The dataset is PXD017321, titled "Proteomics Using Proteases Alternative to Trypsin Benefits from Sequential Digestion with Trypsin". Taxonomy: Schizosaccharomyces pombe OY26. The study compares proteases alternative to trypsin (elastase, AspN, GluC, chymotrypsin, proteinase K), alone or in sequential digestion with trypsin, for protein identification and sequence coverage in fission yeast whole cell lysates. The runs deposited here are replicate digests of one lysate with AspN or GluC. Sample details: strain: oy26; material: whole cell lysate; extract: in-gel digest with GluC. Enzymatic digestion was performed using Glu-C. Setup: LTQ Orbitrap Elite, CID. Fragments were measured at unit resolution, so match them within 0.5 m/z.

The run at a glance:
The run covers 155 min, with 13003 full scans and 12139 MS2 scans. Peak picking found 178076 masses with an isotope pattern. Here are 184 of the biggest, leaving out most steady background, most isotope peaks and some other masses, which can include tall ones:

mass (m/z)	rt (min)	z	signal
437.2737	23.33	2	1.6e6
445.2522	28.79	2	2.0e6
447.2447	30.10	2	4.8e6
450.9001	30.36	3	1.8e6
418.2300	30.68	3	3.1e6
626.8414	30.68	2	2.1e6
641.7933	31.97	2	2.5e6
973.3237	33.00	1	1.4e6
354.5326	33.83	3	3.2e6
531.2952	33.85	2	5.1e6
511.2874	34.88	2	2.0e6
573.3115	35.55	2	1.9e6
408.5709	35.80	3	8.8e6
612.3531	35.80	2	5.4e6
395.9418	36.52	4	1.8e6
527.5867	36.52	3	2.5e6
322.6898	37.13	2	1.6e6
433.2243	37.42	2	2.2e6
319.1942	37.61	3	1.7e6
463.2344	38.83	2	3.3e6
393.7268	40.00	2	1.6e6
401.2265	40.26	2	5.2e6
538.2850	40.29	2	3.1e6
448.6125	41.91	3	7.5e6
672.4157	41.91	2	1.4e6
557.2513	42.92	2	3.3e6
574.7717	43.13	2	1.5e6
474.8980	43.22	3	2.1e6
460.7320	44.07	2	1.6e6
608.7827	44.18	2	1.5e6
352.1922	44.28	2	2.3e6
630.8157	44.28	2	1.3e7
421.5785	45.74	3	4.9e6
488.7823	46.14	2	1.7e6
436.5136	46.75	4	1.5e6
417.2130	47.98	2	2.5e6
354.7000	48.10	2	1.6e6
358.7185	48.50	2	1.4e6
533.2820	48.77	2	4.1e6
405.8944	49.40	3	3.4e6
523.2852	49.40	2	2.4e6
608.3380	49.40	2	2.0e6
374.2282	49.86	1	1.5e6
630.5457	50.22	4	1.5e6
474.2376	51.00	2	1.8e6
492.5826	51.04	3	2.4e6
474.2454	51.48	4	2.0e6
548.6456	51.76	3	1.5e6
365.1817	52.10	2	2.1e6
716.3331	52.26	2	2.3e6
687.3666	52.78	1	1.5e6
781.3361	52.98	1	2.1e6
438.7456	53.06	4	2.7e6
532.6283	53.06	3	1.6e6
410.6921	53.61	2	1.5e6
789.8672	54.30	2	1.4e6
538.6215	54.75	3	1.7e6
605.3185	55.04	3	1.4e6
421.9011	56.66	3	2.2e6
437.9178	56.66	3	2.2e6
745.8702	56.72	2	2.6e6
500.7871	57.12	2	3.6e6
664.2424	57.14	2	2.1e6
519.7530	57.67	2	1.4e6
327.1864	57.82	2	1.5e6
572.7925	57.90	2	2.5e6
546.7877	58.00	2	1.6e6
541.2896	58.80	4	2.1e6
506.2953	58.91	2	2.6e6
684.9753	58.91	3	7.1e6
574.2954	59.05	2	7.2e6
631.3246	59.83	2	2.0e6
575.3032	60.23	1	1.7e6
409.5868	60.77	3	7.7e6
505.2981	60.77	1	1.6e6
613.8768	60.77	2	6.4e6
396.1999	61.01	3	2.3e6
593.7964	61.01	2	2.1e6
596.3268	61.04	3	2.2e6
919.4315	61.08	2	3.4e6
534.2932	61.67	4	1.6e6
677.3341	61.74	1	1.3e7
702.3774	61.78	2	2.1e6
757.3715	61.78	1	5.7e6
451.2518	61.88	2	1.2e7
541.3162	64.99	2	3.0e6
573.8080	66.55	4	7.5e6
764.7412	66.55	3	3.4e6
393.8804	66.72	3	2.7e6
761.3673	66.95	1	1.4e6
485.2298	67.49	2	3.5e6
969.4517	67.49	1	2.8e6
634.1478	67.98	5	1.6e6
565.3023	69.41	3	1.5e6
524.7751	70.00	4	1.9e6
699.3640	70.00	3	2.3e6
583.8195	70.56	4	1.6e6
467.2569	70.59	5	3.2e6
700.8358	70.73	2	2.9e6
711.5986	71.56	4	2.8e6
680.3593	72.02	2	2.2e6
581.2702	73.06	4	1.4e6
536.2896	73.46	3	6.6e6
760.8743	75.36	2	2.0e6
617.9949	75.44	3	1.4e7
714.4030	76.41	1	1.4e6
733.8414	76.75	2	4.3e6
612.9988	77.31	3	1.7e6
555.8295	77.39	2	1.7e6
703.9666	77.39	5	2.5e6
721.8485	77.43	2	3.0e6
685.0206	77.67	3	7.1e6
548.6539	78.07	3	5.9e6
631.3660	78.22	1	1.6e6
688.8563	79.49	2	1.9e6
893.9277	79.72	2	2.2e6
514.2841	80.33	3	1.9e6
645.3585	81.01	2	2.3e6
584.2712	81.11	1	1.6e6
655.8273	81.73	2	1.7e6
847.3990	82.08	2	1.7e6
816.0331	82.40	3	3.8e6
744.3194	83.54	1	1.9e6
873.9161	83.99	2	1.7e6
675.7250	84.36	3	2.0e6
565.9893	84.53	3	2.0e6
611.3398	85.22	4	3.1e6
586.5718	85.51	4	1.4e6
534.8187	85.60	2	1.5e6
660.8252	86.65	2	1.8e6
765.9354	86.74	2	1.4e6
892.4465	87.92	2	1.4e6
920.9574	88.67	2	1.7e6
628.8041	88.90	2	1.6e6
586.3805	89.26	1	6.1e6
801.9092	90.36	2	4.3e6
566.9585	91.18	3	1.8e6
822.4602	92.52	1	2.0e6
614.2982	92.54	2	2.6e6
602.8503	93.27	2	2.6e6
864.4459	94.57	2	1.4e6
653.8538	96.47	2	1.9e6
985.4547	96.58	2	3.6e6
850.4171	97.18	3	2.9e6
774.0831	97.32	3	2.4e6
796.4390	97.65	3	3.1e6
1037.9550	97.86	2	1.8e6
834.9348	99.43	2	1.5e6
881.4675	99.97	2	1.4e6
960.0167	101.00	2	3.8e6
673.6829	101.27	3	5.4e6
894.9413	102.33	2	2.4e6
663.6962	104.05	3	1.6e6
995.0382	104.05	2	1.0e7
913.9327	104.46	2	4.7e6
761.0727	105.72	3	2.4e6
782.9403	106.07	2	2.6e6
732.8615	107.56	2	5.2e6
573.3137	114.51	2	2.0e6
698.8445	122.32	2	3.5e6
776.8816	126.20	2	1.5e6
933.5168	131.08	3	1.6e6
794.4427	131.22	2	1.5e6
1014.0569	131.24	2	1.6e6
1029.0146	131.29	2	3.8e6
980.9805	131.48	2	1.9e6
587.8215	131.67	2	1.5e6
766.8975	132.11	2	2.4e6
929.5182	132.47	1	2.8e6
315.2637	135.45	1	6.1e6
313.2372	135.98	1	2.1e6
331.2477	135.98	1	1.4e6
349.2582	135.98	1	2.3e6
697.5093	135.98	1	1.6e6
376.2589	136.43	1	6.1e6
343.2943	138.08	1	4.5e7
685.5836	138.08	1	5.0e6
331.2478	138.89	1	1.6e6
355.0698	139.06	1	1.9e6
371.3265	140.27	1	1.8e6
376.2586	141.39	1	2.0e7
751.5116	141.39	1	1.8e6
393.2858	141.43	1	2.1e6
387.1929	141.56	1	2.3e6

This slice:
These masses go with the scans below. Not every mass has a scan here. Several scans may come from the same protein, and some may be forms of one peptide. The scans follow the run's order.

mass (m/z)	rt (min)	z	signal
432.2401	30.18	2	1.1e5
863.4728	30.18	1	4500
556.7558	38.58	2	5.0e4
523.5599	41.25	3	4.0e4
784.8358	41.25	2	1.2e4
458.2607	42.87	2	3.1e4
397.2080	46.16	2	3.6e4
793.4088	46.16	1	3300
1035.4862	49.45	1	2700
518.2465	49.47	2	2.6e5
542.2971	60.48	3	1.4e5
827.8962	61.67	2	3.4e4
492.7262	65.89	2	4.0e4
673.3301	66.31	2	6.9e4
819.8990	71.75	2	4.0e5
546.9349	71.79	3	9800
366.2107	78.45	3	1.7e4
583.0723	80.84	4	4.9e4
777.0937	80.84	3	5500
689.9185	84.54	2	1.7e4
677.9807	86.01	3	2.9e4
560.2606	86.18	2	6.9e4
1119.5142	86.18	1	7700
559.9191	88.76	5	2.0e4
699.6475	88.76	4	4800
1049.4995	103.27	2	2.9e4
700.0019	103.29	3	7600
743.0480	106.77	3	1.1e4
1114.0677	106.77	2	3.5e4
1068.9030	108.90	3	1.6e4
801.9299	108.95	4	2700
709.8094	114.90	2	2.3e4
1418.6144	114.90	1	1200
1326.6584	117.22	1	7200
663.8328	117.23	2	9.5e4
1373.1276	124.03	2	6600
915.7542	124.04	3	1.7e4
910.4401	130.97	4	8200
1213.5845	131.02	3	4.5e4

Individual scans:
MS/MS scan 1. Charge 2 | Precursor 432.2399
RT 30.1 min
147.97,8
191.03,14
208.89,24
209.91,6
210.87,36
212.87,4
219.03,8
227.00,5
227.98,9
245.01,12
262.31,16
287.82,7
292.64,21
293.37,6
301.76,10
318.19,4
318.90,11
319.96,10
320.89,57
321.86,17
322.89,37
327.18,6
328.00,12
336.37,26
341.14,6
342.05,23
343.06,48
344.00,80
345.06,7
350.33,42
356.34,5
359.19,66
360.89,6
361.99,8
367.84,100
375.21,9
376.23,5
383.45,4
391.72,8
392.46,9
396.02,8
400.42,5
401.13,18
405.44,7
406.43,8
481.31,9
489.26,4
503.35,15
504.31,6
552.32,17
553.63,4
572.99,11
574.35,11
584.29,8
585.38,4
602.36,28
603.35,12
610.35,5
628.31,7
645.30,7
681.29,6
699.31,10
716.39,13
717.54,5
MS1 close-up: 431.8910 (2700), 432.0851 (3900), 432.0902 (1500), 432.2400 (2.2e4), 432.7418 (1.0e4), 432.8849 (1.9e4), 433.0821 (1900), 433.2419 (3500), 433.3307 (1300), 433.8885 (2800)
Assigned peaks: y1 = 147.97 | a2 = 191.03 | b2 = 219.03 | y6^2+ or b6^2+ = 359.19 | b3 = 375.21 | y4 = 489.26 | b4 = 503.35 | b4 13C = 504.31 | a5 = 574.35 | b5-H2O = 584.29 | b5 = 602.36 | b5 13C = 603.35 | y5-NH3 = 628.31 | y5 = 645.30 | b6-NH3 or y6-NH3 = 699.31 | y6 or b6 = 716.39
Match: FARKVNE
Chance of being right: 99%
Runners-up: none in contention

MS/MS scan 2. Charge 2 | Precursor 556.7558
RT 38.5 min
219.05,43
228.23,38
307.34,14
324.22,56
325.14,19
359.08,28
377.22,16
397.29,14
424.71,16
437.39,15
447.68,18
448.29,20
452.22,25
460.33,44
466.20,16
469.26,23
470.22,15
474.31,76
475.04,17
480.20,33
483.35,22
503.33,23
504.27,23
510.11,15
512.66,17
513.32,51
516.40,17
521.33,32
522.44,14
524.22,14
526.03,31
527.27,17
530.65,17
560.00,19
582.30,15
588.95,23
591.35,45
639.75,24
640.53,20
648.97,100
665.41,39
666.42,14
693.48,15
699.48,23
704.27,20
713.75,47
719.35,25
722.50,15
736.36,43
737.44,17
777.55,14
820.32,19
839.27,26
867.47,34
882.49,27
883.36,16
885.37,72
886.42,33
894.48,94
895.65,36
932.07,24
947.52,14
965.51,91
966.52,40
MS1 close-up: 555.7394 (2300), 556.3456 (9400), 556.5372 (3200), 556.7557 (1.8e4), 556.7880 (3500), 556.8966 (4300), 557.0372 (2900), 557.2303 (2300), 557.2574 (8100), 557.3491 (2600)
Assigned peaks: y2 = 219.05 | b2 = 228.23 | y4 = 377.22 | y5 = 448.29 | b5 = 665.41 | b5 13C = 666.42 | y7-H2O = 704.27 | b6-NH3 = 719.35 | b6 = 736.36 | b6 13C = 737.44 | y8 = 885.37 | y8 13C = 886.42 | b8 = 894.48 | b8 13C = 895.65 | b9-H2O = 947.52 | b9 = 965.51 | b9 13C = 966.52
Match: VKYC[Carbamidomethyl]NAGTAE
Chance of being right: 99%
Runners-up: none in contention

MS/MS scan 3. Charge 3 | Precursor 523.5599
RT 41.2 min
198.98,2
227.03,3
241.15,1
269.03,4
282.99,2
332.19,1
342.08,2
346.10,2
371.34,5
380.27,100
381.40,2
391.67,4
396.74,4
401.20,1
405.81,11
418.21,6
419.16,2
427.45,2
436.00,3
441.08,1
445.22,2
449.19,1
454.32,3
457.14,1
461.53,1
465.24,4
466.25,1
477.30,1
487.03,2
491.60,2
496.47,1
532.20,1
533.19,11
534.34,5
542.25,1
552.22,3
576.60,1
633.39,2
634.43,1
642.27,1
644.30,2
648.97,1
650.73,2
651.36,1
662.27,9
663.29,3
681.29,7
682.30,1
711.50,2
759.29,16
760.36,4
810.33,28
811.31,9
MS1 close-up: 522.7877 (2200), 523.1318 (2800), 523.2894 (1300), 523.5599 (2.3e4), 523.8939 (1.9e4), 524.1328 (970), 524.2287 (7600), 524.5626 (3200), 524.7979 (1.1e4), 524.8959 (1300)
Assigned peaks: b2 = 269.03 | y6-H2O^2+ = 371.34 | y6^2+ = 380.27 | b7-H2O^2+ = 396.74 | b7^2+ = 405.81 | y3 = 418.21 | y3 13C = 419.16 | b8^2+ = 454.32 | b4 = 465.24 | b4 13C = 466.25 | y4 = 533.19 | y4 13C = 534.34 | b5 = 552.22 | y5 = 662.27 | b6 = 681.29 | b6 13C = 682.30 | y6 = 759.29 | y6 13C = 760.36 | b7 = 810.33 | b7 13C = 811.31
Match: MHPVSEEPEDNRE
Chance of being right: 99%
Runners-up: none in contention

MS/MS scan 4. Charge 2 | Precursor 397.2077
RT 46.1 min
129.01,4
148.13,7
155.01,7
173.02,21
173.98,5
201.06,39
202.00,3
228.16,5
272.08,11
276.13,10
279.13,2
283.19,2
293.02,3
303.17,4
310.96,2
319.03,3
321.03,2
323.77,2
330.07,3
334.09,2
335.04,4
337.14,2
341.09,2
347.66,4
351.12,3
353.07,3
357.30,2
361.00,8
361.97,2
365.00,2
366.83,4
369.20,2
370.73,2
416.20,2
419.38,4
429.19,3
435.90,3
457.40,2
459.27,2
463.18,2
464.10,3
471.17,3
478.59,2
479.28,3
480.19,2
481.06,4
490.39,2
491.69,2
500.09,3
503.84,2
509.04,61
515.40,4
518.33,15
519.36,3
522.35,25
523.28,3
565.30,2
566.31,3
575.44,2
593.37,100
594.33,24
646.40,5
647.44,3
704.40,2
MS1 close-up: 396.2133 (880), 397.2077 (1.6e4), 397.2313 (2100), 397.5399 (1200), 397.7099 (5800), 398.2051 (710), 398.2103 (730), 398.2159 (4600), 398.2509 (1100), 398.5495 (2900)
Assigned peaks: y1 = 148.13 | a2 = 173.02 | b2 = 201.06 | b3 = 272.08 | y2 = 276.13 | b5 = 518.33 | b5 13C = 519.36 | y4 = 522.35 | y4 13C = 523.28 | y5 = 593.37 | y5 13C = 594.33 | b6 = 646.40 | y6-H2O = 704.40
Match: AEAFVKE
Chance of being right: 99%
Runners-up: none in contention

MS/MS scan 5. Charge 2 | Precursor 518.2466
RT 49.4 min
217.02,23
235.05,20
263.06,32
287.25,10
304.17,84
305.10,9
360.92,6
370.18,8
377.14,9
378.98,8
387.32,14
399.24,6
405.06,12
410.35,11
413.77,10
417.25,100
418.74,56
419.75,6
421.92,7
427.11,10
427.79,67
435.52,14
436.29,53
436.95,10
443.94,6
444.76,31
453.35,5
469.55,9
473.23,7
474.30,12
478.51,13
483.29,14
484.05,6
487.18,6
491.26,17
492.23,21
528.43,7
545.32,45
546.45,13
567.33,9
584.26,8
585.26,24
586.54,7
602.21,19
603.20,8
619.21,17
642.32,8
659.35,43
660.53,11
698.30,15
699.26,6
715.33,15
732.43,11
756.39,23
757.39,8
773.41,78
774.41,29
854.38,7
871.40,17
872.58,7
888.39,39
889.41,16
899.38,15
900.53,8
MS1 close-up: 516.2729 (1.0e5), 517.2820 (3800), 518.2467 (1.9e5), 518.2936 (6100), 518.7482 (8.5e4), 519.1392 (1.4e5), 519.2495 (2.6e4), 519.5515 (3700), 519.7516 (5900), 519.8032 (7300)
Assigned peaks: a2 = 235.05 | b2 = 263.06 | y2 = 304.17 | b3 = 377.14 | y6^2+ = 387.32 | y3-H2O = 399.24 | y3 = 417.25 | y7^2+ or b7^2+ = 444.76 | b4-H2O = 473.23 | b4 = 491.26 | y4-NH3 = 528.43 | y4 = 545.32 | y4 13C = 546.45 | b5-NH3 = 602.21 | b5-NH3 13C = 603.20 | b5 = 619.21 | y5-NH3 = 642.32 | y5 = 659.35 | y5 13C = 660.53 | b6-NH3 = 715.33 | b6 = 732.43 | y6-NH3 = 756.39 | y6-NH3 13C = 757.39 | y6 = 773.41 | y6 13C = 774.41 | b7-NH3 or y7-NH3 = 871.40 | y7 = 888.39 | y7 13C = 889.41
Match: FDNNQLRE
Chance of being right: 99%
Runners-up: none in contention

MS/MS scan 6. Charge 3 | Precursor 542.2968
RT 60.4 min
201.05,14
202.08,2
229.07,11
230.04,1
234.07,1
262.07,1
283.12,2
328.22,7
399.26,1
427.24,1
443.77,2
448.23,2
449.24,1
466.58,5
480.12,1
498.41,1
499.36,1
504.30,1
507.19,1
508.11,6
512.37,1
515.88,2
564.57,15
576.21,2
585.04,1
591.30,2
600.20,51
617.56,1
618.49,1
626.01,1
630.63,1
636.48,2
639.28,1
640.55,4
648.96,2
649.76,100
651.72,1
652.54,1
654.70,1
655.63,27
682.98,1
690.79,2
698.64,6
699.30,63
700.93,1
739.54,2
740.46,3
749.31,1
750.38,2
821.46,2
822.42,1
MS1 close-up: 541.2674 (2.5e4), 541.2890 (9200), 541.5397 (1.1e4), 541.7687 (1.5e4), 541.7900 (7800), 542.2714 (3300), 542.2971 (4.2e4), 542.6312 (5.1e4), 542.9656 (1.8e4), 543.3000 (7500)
Assigned peaks: a2 = 201.05 | b2 = 229.07 | b3 = 328.22 | b8^2+ = 448.23 | y12^3+ = 466.58 | y8^2+ = 508.11 | y9^2+ = 564.57 | y10^2+ = 600.20 | y11-H2O^2+ = 640.55 | y11^2+ = 649.76 | y12^2+ = 699.30
Match: DLVVALQRTSTRHE
Chance of being right: 99%
Runners-up: none in contention

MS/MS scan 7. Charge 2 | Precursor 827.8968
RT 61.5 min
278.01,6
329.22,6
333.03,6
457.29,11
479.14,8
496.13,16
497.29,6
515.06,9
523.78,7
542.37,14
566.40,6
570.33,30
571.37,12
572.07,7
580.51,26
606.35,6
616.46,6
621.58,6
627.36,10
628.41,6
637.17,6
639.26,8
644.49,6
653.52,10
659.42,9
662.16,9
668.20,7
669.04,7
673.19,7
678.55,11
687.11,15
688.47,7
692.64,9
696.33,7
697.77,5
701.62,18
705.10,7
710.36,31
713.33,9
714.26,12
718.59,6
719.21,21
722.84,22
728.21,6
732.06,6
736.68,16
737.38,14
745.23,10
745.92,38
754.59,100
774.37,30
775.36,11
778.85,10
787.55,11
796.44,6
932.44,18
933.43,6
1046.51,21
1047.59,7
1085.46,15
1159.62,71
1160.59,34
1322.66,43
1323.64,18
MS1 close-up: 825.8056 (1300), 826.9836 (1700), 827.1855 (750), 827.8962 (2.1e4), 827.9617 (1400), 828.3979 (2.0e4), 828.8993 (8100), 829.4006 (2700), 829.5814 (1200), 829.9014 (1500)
Assigned peaks: b3 = 329.22 | y3 = 333.03 | b4 = 457.29 | y4-NH3 = 479.14 | y4 = 496.13 | y4 13C = 497.29 | b10^2+ = 523.78 | a5 = 542.37 | b5 = 570.33 | b5 13C = 571.37 | b11^2+ = 580.51 | b6 = 627.36 | b14^2+ = 754.59 | b7 = 774.37 | b7 13C = 775.36 | b9 = 932.44 | b9 13C = 933.43 | b10 = 1046.51 | b10 13C = 1047.59 | y10 = 1085.46 | b11 = 1159.62 | b11 13C = 1160.59 | b12 = 1322.66 | b12 13C = 1323.64
Match: TARQLGM[Oxidation]GTNIYNAE
Chance of being right: 99%
Runners-up: none in contention

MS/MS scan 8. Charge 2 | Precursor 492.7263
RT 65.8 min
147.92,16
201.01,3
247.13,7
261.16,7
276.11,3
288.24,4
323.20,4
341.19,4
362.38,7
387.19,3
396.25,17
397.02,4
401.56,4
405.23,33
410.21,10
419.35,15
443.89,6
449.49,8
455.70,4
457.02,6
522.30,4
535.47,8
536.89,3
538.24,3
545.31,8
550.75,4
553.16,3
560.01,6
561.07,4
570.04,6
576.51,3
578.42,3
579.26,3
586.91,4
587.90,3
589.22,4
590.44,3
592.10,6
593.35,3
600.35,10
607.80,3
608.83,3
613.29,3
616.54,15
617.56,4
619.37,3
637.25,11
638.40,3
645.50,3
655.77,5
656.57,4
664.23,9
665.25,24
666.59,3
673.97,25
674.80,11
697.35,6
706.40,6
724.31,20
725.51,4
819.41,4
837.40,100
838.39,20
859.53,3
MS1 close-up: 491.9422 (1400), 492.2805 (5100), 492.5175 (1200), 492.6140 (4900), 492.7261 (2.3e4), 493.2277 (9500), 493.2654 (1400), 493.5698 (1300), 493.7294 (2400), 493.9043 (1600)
Assigned peaks: y1 = 147.92 | y2 = 261.16 | b2 = 288.24 | b7^2+ = 419.35 | b4 = 522.30 | b5 = 637.25 | b5 13C = 638.40 | y6 = 697.35 | b6-H2O = 706.40 | b6 = 724.31 | b7-H2O = 819.41 | b7 = 837.40 | b7 13C = 838.39
Match: MRFSDSIE
Chance of being right: 98%
Runners-up: none in contention

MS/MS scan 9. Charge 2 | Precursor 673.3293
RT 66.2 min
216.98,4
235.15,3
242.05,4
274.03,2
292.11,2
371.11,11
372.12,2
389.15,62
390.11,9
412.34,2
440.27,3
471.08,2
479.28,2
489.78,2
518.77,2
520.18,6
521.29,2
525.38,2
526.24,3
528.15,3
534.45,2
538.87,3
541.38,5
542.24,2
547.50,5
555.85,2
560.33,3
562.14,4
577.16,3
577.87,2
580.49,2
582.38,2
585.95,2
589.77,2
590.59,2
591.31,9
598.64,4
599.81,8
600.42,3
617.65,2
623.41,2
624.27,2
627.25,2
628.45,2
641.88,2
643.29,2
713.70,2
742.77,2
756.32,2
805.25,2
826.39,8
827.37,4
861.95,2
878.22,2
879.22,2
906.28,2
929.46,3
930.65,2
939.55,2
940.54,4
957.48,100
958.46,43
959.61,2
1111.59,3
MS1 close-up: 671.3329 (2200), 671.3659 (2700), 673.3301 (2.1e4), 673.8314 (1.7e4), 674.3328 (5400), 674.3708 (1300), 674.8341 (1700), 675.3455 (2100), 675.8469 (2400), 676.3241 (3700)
Assigned peaks: y2-H2O = 216.98 | y2 = 235.15 | y3 = 292.11 | y4-H2O = 371.11 | y4-H2O 13C = 372.12 | y4 = 389.15 | y4 13C = 390.11 | b4 = 440.27 | y5 = 520.18 | y5 13C = 521.29 | b5 = 541.38 | b5 13C = 542.24 | y9 = 805.25 | b9 = 826.39 | b9 13C = 827.37 | y10 = 906.28 | a10 = 929.46 | b10-H2O = 939.55 | b10-NH3 = 940.54 | b10 = 957.48 | b10 13C = 958.46 | b12 = 1111.59
Match: RLGLTGGGNMPGSE
Chance of being right: 99%
Runners-up: none in contention

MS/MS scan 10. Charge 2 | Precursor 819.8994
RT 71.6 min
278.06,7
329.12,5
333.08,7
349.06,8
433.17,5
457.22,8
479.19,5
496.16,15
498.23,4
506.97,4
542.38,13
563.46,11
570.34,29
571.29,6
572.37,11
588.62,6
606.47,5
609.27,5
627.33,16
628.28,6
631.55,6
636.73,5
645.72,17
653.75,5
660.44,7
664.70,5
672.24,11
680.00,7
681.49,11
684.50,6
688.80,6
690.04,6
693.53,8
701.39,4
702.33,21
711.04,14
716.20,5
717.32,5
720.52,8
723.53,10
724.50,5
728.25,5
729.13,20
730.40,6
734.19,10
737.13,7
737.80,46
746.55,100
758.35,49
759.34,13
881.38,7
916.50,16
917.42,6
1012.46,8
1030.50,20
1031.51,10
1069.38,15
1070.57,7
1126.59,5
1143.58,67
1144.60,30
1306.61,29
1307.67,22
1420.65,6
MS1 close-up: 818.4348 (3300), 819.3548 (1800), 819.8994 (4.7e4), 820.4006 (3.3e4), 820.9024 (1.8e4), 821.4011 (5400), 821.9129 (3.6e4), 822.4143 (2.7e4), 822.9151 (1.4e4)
Relative to scan 7, this peptide measures about 15.99 Da lighter. Recurring here: scan 7's b3, b4, b5, b6, y3 and y4. Moved by the same mass, divided by the ion's charge: that scan's b7 to 758.35, b9 to 916.50, b10 to 1030.50, b11 to 1143.58, b11^2+ to 572.37.
Assigned peaks: b3 = 329.12 | y3 = 333.08 | b4 = 457.22 | y4-NH3 = 479.19 | y4 = 496.16 | a5 = 542.38 | b5 = 570.34 | b5 13C = 571.29 | b11^2+ = 572.37 | b6 = 627.33 | b6 13C = 628.28 | b13^2+ = 711.04 | a7 = 730.40 | y13^2+ = 734.19 | b14^2+ = 746.55 | b7 = 758.35 | b7 13C = 759.34 | y8 = 881.38 | b9 = 916.50 | b9 13C = 917.42 | b10 = 1030.50 | b10 13C = 1031.51 | y10 = 1069.38 | y10 13C = 1070.57 | b11-NH3 = 1126.59 | b11 = 1143.58 | b11 13C = 1144.60 | b12 = 1306.61 | b12 13C = 1307.67 | b13 = 1420.65
Match: TARQLGMGTNIYNAE
Chance of being right: 99%
Runners-up: none in contention

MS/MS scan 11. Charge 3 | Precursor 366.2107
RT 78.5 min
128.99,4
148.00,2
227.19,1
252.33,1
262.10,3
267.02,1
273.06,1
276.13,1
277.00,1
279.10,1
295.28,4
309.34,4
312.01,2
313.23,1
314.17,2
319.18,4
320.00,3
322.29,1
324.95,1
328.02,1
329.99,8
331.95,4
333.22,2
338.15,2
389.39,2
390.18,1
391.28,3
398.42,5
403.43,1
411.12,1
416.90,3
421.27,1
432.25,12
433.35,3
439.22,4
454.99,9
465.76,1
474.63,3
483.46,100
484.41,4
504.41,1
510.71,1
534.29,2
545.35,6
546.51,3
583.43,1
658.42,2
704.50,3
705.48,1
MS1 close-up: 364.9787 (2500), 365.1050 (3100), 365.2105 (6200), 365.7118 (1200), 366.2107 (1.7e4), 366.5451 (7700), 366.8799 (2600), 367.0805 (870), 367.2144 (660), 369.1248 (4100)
Assigned peaks: y2 = 262.10 | y6^2+ = 329.99 | y7^2+ = 398.42 | y4 = 432.25 | y4 13C = 433.35 | b4 = 439.22 | y8^2+ = 454.99 | y9^2+ = 483.46 | y5 = 545.35 | y5 13C = 546.51
Match: MGIHILGIKD
Chance of being right: 99%
Runners-up: none in contention

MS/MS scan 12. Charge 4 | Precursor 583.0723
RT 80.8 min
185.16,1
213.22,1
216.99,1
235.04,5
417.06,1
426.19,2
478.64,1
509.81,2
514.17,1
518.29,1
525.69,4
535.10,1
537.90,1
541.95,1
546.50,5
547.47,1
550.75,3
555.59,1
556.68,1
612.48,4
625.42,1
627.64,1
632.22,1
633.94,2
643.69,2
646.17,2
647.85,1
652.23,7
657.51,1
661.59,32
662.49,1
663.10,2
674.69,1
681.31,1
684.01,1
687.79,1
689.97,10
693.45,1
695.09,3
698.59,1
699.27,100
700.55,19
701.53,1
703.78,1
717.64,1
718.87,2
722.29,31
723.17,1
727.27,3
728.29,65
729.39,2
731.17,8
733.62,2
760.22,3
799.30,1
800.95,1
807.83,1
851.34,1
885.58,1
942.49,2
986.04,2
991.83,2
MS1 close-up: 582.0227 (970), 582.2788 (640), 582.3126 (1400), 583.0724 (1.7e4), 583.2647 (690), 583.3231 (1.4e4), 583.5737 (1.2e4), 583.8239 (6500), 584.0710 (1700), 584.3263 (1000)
Assigned peaks: y2 = 235.04 | b6 = 612.48 | b19^3+ = 661.59 | b20^3+ = 699.27 | y20-H2O^3+ = 700.55 | b21^3+ = 728.29 | b14^2+ or y14^2+ = 731.17 | b19^2+ = 991.83
Match: IVSIAKRTGANLVHPGYGFLSE
Chance of being right: 90%
Runners-up: none in contention

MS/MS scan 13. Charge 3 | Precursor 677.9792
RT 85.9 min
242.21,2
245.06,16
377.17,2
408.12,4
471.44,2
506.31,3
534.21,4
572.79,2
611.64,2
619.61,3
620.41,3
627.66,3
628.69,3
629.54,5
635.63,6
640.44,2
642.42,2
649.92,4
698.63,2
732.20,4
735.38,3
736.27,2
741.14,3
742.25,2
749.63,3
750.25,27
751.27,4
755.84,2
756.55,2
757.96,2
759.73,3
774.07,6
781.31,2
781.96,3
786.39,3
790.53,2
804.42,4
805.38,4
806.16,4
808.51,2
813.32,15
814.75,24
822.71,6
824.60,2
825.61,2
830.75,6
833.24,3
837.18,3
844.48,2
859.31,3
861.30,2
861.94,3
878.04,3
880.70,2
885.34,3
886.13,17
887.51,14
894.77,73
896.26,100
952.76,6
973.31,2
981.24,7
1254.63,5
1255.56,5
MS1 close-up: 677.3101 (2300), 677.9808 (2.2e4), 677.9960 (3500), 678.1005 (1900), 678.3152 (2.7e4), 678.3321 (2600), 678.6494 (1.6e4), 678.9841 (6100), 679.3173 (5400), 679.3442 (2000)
Assigned peaks: b3 = 242.21 | y2 = 245.06 | y3 = 408.12 | b5 = 534.21 | y11^2+ = 750.25 | b12^2+ = 755.84 | b13^2+ = 813.32 | y12^2+ = 814.75 | b14^2+ = 894.77 | y13^2+ = 896.26 | b8 = 973.31
Match: AGIYEPWRDKYMNYPE
Chance of being right: 99%
Runners-up: none in contention

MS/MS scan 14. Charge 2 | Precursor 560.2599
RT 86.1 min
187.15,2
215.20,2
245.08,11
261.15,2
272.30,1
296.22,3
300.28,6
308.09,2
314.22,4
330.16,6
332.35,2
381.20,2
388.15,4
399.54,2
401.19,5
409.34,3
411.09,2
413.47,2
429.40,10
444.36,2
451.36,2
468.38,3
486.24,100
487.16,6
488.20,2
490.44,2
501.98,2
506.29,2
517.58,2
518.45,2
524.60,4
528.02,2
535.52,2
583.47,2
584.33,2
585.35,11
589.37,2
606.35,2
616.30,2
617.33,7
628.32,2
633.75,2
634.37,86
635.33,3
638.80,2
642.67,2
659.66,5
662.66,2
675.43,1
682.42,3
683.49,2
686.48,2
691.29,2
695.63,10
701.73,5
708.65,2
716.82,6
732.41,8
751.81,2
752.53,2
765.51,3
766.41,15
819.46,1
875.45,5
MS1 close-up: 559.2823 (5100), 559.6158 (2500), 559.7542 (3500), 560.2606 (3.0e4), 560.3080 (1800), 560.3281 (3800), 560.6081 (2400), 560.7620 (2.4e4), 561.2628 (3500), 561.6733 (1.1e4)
Assigned peaks: y2 = 245.08 | y3-H2O = 314.22 | b4 = 388.15 | y4 = 429.40 | y5 = 486.24 | y5 13C = 487.16 | y6 = 585.35 | a6 = 606.35 | b6-H2O = 616.30 | b6-NH3 = 617.33 | b6 = 634.37 | b6 13C = 635.33 | b7 = 691.29 | y7 = 732.41 | b9 = 875.45
Match: AGMQFVGPSPE
Chance of being right: 99%
Runners-up: none in contention

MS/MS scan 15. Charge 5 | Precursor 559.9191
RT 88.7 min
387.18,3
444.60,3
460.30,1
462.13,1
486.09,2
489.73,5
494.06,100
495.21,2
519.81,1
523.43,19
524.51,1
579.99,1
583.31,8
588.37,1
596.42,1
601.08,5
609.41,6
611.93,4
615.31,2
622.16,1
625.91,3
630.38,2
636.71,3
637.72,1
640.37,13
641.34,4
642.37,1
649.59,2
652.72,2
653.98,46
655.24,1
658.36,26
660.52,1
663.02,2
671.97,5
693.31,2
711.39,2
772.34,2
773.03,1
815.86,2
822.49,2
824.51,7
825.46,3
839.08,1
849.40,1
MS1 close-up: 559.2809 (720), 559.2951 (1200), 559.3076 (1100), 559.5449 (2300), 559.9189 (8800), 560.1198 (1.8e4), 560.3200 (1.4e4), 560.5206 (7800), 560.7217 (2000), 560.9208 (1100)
Assigned peaks: y17^3+ = 658.36 | b8 = 824.51 | b8 13C = 825.46
Match: IAPAKDLDPKIRQALYDDAIKIAKE
Chance of being right: 90%
Runners-up: none in contention

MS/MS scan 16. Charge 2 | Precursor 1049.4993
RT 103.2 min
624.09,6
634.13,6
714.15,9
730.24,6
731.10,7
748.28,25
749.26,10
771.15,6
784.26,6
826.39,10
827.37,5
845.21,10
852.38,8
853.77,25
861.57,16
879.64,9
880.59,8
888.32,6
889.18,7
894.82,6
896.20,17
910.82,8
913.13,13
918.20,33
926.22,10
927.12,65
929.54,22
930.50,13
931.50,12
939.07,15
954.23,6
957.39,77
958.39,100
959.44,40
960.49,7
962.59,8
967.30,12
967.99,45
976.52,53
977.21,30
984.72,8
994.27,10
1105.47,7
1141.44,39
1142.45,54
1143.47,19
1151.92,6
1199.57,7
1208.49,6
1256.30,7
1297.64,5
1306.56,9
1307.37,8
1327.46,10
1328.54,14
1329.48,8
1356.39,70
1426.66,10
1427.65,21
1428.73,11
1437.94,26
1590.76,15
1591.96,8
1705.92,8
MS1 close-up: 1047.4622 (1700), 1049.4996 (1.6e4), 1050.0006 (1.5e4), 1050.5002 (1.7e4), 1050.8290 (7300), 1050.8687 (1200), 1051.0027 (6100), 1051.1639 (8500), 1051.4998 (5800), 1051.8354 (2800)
Relative to scan 9, the neutral mass is about 752.34 Da heavier. Shared peaks include scan 9's b9 and b10. Moved by the same mass: that scan's y4 to 1141.44 (y10 here).
Assigned peaks: b15^2+ = 714.15 | y6 = 771.15 | b9 = 826.39 | b9 13C = 827.37 | a10 = 929.54 | b10 = 957.39 | y10 = 1141.44 | b14 = 1327.46 | b15 = 1426.66
Match: RLGLTGGGNMPGSEVYDFVE
Chance of being right: 90%
Runners-up: none in contention

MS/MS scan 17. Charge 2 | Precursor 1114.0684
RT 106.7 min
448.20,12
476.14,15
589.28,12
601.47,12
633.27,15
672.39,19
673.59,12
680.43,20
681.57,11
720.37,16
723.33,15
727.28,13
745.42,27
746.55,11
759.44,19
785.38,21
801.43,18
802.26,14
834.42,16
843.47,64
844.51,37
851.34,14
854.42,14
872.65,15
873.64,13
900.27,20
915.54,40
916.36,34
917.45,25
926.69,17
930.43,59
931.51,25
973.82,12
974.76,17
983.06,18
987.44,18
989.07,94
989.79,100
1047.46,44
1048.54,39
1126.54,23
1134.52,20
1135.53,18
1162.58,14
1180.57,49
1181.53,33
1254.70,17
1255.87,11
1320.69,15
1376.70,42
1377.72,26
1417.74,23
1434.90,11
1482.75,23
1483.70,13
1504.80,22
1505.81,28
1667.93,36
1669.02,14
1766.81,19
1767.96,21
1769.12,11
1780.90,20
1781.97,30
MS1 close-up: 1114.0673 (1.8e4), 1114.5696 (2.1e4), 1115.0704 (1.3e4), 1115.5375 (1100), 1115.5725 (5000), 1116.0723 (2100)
Assigned peaks: y6 = 723.33 | b7 = 745.42 | b7 13C = 746.55 | b8-NH3 = 785.38 | y8-NH3 or b16^2+ = 834.42 | y8 = 851.34 | b18^2+ = 926.69 | b9 = 930.43 | b9 13C = 931.51 | b19^2+ = 983.06 | y19^2+ = 989.07 | y10 = 1047.46 | y11 = 1134.52 | y11 13C = 1135.53 | b11-H2O = 1162.58 | b11 = 1180.57 | b11 13C = 1181.53 | b13 = 1376.70 | b13 13C = 1377.72 | y14 = 1482.75 | y14 13C = 1483.70 | b15 = 1504.80 | b16 = 1667.93 | b16 13C = 1669.02 | y17 = 1766.81 | y17 13C = 1767.96 | b17 = 1780.90
Match: SYPIGKVGQYSPVGAYLAIDE
Chance of being right: 99%
Runners-up: none in contention

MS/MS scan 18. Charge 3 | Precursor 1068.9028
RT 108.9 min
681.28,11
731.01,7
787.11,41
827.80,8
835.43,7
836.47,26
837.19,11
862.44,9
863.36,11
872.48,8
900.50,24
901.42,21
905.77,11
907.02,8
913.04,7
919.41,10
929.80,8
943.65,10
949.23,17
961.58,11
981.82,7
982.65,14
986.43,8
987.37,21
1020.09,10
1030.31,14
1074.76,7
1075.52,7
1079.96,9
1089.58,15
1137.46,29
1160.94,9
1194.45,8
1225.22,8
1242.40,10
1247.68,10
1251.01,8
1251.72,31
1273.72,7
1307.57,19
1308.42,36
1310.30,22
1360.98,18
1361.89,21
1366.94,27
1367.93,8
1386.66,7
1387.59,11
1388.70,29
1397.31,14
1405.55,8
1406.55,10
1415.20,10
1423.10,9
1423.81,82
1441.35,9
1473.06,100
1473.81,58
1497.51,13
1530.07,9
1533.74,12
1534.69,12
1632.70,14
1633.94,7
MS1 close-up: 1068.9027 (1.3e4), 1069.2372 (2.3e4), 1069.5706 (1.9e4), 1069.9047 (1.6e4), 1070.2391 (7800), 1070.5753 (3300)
Assigned peaks: b16^2+ = 787.11 | b17^2+ = 836.47 | b9 = 862.44 | b18^2+ = 900.50 | b10 = 961.58 | b20^2+ = 986.43 | b31^3+ = 1020.09 | b11 = 1074.76 | b22^2+ = 1079.96 | b26^2+ = 1251.01 | b27^2+ = 1307.57 | y14 = 1405.55 | b29^2+ = 1423.10 | b30^2+ = 1473.06 | y15 = 1533.74 | y15 13C = 1534.69 | y16 = 1632.70
Match: IVISAPHSGVLKSLAVVQGDSVNGGDLC[Carbamidomethyl]AVLE
Chance of being right: 99%
Runners-up: none in contention

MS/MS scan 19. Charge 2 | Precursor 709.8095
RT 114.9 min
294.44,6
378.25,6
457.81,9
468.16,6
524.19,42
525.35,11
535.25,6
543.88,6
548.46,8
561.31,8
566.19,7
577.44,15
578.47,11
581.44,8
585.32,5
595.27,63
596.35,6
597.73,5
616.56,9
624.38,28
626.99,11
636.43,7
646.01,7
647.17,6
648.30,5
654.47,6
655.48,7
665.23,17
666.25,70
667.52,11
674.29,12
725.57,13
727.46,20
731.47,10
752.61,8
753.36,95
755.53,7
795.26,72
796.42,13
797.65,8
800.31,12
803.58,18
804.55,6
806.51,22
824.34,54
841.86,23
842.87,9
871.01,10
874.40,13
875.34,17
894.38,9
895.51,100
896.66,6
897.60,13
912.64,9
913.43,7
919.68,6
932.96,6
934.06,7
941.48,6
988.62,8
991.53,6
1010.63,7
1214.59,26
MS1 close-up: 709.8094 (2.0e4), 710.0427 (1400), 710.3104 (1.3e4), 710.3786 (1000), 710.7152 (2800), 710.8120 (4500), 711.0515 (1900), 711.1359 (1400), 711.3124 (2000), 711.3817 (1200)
Assigned peaks: b3 = 378.25 | y5 = 524.19 | y6 = 595.27 | b5 = 624.38 | y7 = 666.25 | b6 = 753.36 | y8 = 795.26 | y8 13C = 796.42 | b7 = 824.34 | y9 = 894.38 | b8 = 895.51 | b8 13C = 896.66 | b11 = 1214.59
Match: VYDFVEAADGFGE
Chance of being right: 99%
Runners-up: none in contention

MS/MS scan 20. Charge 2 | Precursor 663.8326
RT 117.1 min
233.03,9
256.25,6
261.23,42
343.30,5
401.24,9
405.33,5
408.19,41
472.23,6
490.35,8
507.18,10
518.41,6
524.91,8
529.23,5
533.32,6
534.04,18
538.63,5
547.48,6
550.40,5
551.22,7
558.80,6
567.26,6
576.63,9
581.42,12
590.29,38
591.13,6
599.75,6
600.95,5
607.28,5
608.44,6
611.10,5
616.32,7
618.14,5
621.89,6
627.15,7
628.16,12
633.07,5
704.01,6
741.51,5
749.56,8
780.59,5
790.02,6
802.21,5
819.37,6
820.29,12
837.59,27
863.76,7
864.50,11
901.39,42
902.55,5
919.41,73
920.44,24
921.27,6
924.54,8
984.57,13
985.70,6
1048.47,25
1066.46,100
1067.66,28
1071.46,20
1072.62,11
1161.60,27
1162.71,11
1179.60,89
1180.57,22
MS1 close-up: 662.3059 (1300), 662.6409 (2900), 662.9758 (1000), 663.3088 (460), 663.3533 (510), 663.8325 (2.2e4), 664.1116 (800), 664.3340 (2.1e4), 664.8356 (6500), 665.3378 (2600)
Assigned peaks: b3 = 256.25 | y2 = 261.23 | b4 = 343.30 | y3 = 408.19 | b5-H2O = 472.23 | b5 = 490.35 | y4 = 507.18 | b6-H2O = 529.23 | y5-H2O = 590.29 | y5-H2O 13C = 591.13 | y5 = 608.44 | b9-H2O = 802.21 | y8-H2O = 819.37 | b9 = 820.29 | y8 = 837.59 | b10-H2O = 901.39 | b10-H2O 13C = 902.55 | b10 = 919.41 | b10 13C = 920.44 | y9 = 984.57 | y9 13C = 985.70 | b11-H2O = 1048.47 | b11 = 1066.46 | y10 = 1071.46 | y10 13C = 1072.62 | b12-H2O = 1161.60 | b12-H2O 13C = 1162.71 | b12 = 1179.60 | b12 13C = 1180.57
Match: ALASFGDGTVFIE
Chance of being right: 99%
Runners-up: none in contention

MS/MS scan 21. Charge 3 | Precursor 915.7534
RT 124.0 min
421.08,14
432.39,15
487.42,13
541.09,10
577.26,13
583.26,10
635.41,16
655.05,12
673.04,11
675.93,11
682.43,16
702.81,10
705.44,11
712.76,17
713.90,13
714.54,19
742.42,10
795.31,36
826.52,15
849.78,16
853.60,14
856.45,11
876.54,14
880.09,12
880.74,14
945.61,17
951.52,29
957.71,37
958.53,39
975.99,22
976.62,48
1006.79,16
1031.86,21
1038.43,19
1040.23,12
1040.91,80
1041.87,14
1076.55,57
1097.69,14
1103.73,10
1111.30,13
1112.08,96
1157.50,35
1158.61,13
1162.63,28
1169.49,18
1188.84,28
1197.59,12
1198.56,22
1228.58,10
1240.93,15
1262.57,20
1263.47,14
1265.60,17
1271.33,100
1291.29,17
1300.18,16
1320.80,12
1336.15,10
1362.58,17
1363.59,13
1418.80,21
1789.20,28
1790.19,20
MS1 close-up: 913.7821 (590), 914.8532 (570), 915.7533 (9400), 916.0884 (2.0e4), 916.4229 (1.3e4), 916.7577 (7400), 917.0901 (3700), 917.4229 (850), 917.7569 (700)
Compared with scan 16, this peptide measures about 647.25 Da heavier. Recurring here: that scan's b9 and b10. Moved by the same mass: that scan's y6 to 1418.80 (y13 here).
Assigned peaks: b8 = 712.76 | y8 = 795.31 | b9 = 826.52 | y9-H2O = 876.54 | b10 = 957.71 | b20-H2O^2+ = 1031.86 | b20^2+ = 1040.91 | b23^2+ = 1169.49 | b24-H2O^2+ = 1188.84 | b24^2+ = 1197.59 | b25^2+ = 1271.33 | y13 = 1418.80
Match: RLGLTGGGNMPGSEVYDFVEAADGFGE
Chance of being right: 99%
Runners-up: none in contention

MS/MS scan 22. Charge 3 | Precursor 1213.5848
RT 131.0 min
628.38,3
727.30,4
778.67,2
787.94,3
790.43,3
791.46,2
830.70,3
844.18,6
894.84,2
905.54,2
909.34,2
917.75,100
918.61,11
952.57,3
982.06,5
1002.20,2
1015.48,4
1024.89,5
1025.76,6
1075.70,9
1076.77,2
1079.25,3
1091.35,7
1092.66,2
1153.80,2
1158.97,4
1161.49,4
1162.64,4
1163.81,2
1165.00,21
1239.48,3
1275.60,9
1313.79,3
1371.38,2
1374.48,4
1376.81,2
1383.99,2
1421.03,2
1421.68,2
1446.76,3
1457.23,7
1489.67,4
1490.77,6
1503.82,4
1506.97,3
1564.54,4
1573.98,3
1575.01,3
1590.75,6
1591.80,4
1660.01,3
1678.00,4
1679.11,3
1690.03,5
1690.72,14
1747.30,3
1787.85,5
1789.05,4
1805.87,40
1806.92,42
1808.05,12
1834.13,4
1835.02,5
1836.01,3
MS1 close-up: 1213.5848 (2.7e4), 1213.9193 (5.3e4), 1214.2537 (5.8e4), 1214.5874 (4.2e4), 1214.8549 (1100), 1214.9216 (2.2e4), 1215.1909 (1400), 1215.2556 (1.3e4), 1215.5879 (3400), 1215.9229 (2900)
Assigned peaks: b7 = 628.38 | b8 = 727.30 | y7 = 790.43 | y7 13C = 791.46 | y8 = 905.54 | y18^2+ = 917.75 | y21^2+ = 1075.70 | y11 = 1162.64 | y11 13C = 1163.81 | y12 = 1275.60 | b16 = 1489.67 | b17 = 1590.75 | b17 13C = 1591.80 | b35^2+ = 1690.03 | b19 = 1805.87 | b19 13C = 1806.92
Match: AGADVVDVATDSMSGLTSQPSFGAVLASVDGTDKQLE
Chance of being right: 90%
Runners-up: none in contention

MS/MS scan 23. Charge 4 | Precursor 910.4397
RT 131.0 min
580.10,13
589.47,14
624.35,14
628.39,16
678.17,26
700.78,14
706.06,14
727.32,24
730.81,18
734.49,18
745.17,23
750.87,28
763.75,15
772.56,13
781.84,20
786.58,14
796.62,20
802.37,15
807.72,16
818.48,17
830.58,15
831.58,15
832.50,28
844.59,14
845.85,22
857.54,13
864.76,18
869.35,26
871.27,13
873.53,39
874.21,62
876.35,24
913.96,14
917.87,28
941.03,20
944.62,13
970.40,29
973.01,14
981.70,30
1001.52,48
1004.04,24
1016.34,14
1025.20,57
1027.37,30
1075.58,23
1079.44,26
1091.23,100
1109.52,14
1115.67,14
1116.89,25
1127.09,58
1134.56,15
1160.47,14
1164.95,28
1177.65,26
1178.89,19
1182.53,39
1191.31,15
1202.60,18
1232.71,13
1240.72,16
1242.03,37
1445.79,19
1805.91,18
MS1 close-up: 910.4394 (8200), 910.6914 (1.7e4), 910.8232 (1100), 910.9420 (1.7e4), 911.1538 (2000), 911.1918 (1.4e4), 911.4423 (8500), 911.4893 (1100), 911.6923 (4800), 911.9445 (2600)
Assigned peaks: b8 = 727.32 | a10 = 871.27 | y19^2+ = 981.70 | y9 = 1004.04 | y20^2+ = 1025.20 | y21^2+ = 1075.58 | y10 = 1091.23 | y23^2+ = 1160.47 | b25^2+ = 1182.53
Match: AGADVVDVATDSMSGLTSQPSFGAVLASVDGTDKQLE
Chance of being right: 90%
Runners-up: none in contention

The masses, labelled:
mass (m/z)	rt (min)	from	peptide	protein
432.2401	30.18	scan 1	FARKVNE	pyr1
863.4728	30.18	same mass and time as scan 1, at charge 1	FARKVNE	pyr1
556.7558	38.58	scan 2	VKYC[Carbamidomethyl]NAGTAE	pyr1
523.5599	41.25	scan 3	MHPVSEEPEDNRE	vtc2
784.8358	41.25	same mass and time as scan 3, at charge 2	MHPVSEEPEDNRE	vtc2
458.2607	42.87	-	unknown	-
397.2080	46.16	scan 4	AEAFVKE	pyr1
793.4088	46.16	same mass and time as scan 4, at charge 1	AEAFVKE	pyr1
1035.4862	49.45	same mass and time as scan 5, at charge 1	FDNNQLRE	pyr1
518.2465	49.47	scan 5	FDNNQLRE	pyr1
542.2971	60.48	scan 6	DLVVALQRTSTRHE	pma1
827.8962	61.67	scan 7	TARQLGM[Oxidation]GTNIYNAE	pma1
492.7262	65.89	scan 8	MRFSDSIE	vtc2
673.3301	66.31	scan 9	RLGLTGGGNMPGSE	pma1
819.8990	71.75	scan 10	TARQLGMGTNIYNAE	pma1
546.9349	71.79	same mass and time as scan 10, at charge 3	TARQLGMGTNIYNAE	pma1
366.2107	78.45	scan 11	MGIHILGIKD	pyr1
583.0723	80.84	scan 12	IVSIAKRTGANLVHPGYGFLSE	pyr1
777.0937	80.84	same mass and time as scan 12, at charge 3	IVSIAKRTGANLVHPGYGFLSE	pyr1
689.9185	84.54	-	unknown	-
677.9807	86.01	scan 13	AGIYEPWRDKYMNYPE	vtc2
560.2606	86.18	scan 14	AGMQFVGPSPE	pyr1
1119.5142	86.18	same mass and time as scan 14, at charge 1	AGMQFVGPSPE	pyr1
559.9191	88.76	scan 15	IAPAKDLDPKIRQALYDDAIKIAKE	pyr1
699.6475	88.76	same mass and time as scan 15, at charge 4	IAPAKDLDPKIRQALYDDAIKIAKE	pyr1
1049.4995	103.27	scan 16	RLGLTGGGNMPGSEVYDFVE	pma1
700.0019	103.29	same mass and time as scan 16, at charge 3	RLGLTGGGNMPGSEVYDFVE	pma1
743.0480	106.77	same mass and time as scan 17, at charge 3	SYPIGKVGQYSPVGAYLAIDE	pyr1
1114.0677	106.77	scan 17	SYPIGKVGQYSPVGAYLAIDE	pyr1
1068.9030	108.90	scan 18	IVISAPHSGVLKSLAVVQGDSVNGGDLC[Carbamidomethyl]AVLE	pyr1
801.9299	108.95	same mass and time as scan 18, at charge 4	IVISAPHSGVLKSLAVVQGDSVNGGDLC[Carbamidomethyl]AVLE	pyr1
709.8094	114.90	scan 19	VYDFVEAADGFGE	pma1
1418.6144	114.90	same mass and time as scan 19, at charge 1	VYDFVEAADGFGE	pma1
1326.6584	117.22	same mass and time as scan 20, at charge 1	ALASFGDGTVFIE	pyr1
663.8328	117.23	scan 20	ALASFGDGTVFIE	pyr1
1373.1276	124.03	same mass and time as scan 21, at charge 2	RLGLTGGGNMPGSEVYDFVEAADGFGE	pma1
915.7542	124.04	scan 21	RLGLTGGGNMPGSEVYDFVEAADGFGE	pma1
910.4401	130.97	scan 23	AGADVVDVATDSMSGLTSQPSFGAVLASVDGTDKQLE	pyr1
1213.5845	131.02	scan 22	AGADVVDVATDSMSGLTSQPSFGAVLASVDGTDKQLE	pyr1

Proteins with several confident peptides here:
- Scans 1, 2, 4, 5, 11, 12, 14, 15, 17, 18, 20, 22 and 23: 12 peptides of Pyruvate carboxylase (pyr1, Q9UUE1). These scans cover residues 79-121, 125-142, 178-184, 222-234, 275-309, 739-748, 795-839 and 1152-1183 of its 1185 residues.
- Scans 3, 8 and 13: 3 peptides of Vacuolar transporter chaperone complex subunit 2 (vtc2, O13718). These scans cover residues 1-24 and 547-559 of its 734 residues.
- Scans 6, 7, 9, 10, 16, 19 and 21: 6 peptides of Plasma membrane ATPase 1 (pma1, P09627). These scans cover residues 566-607 and 902-915 of its 919 residues.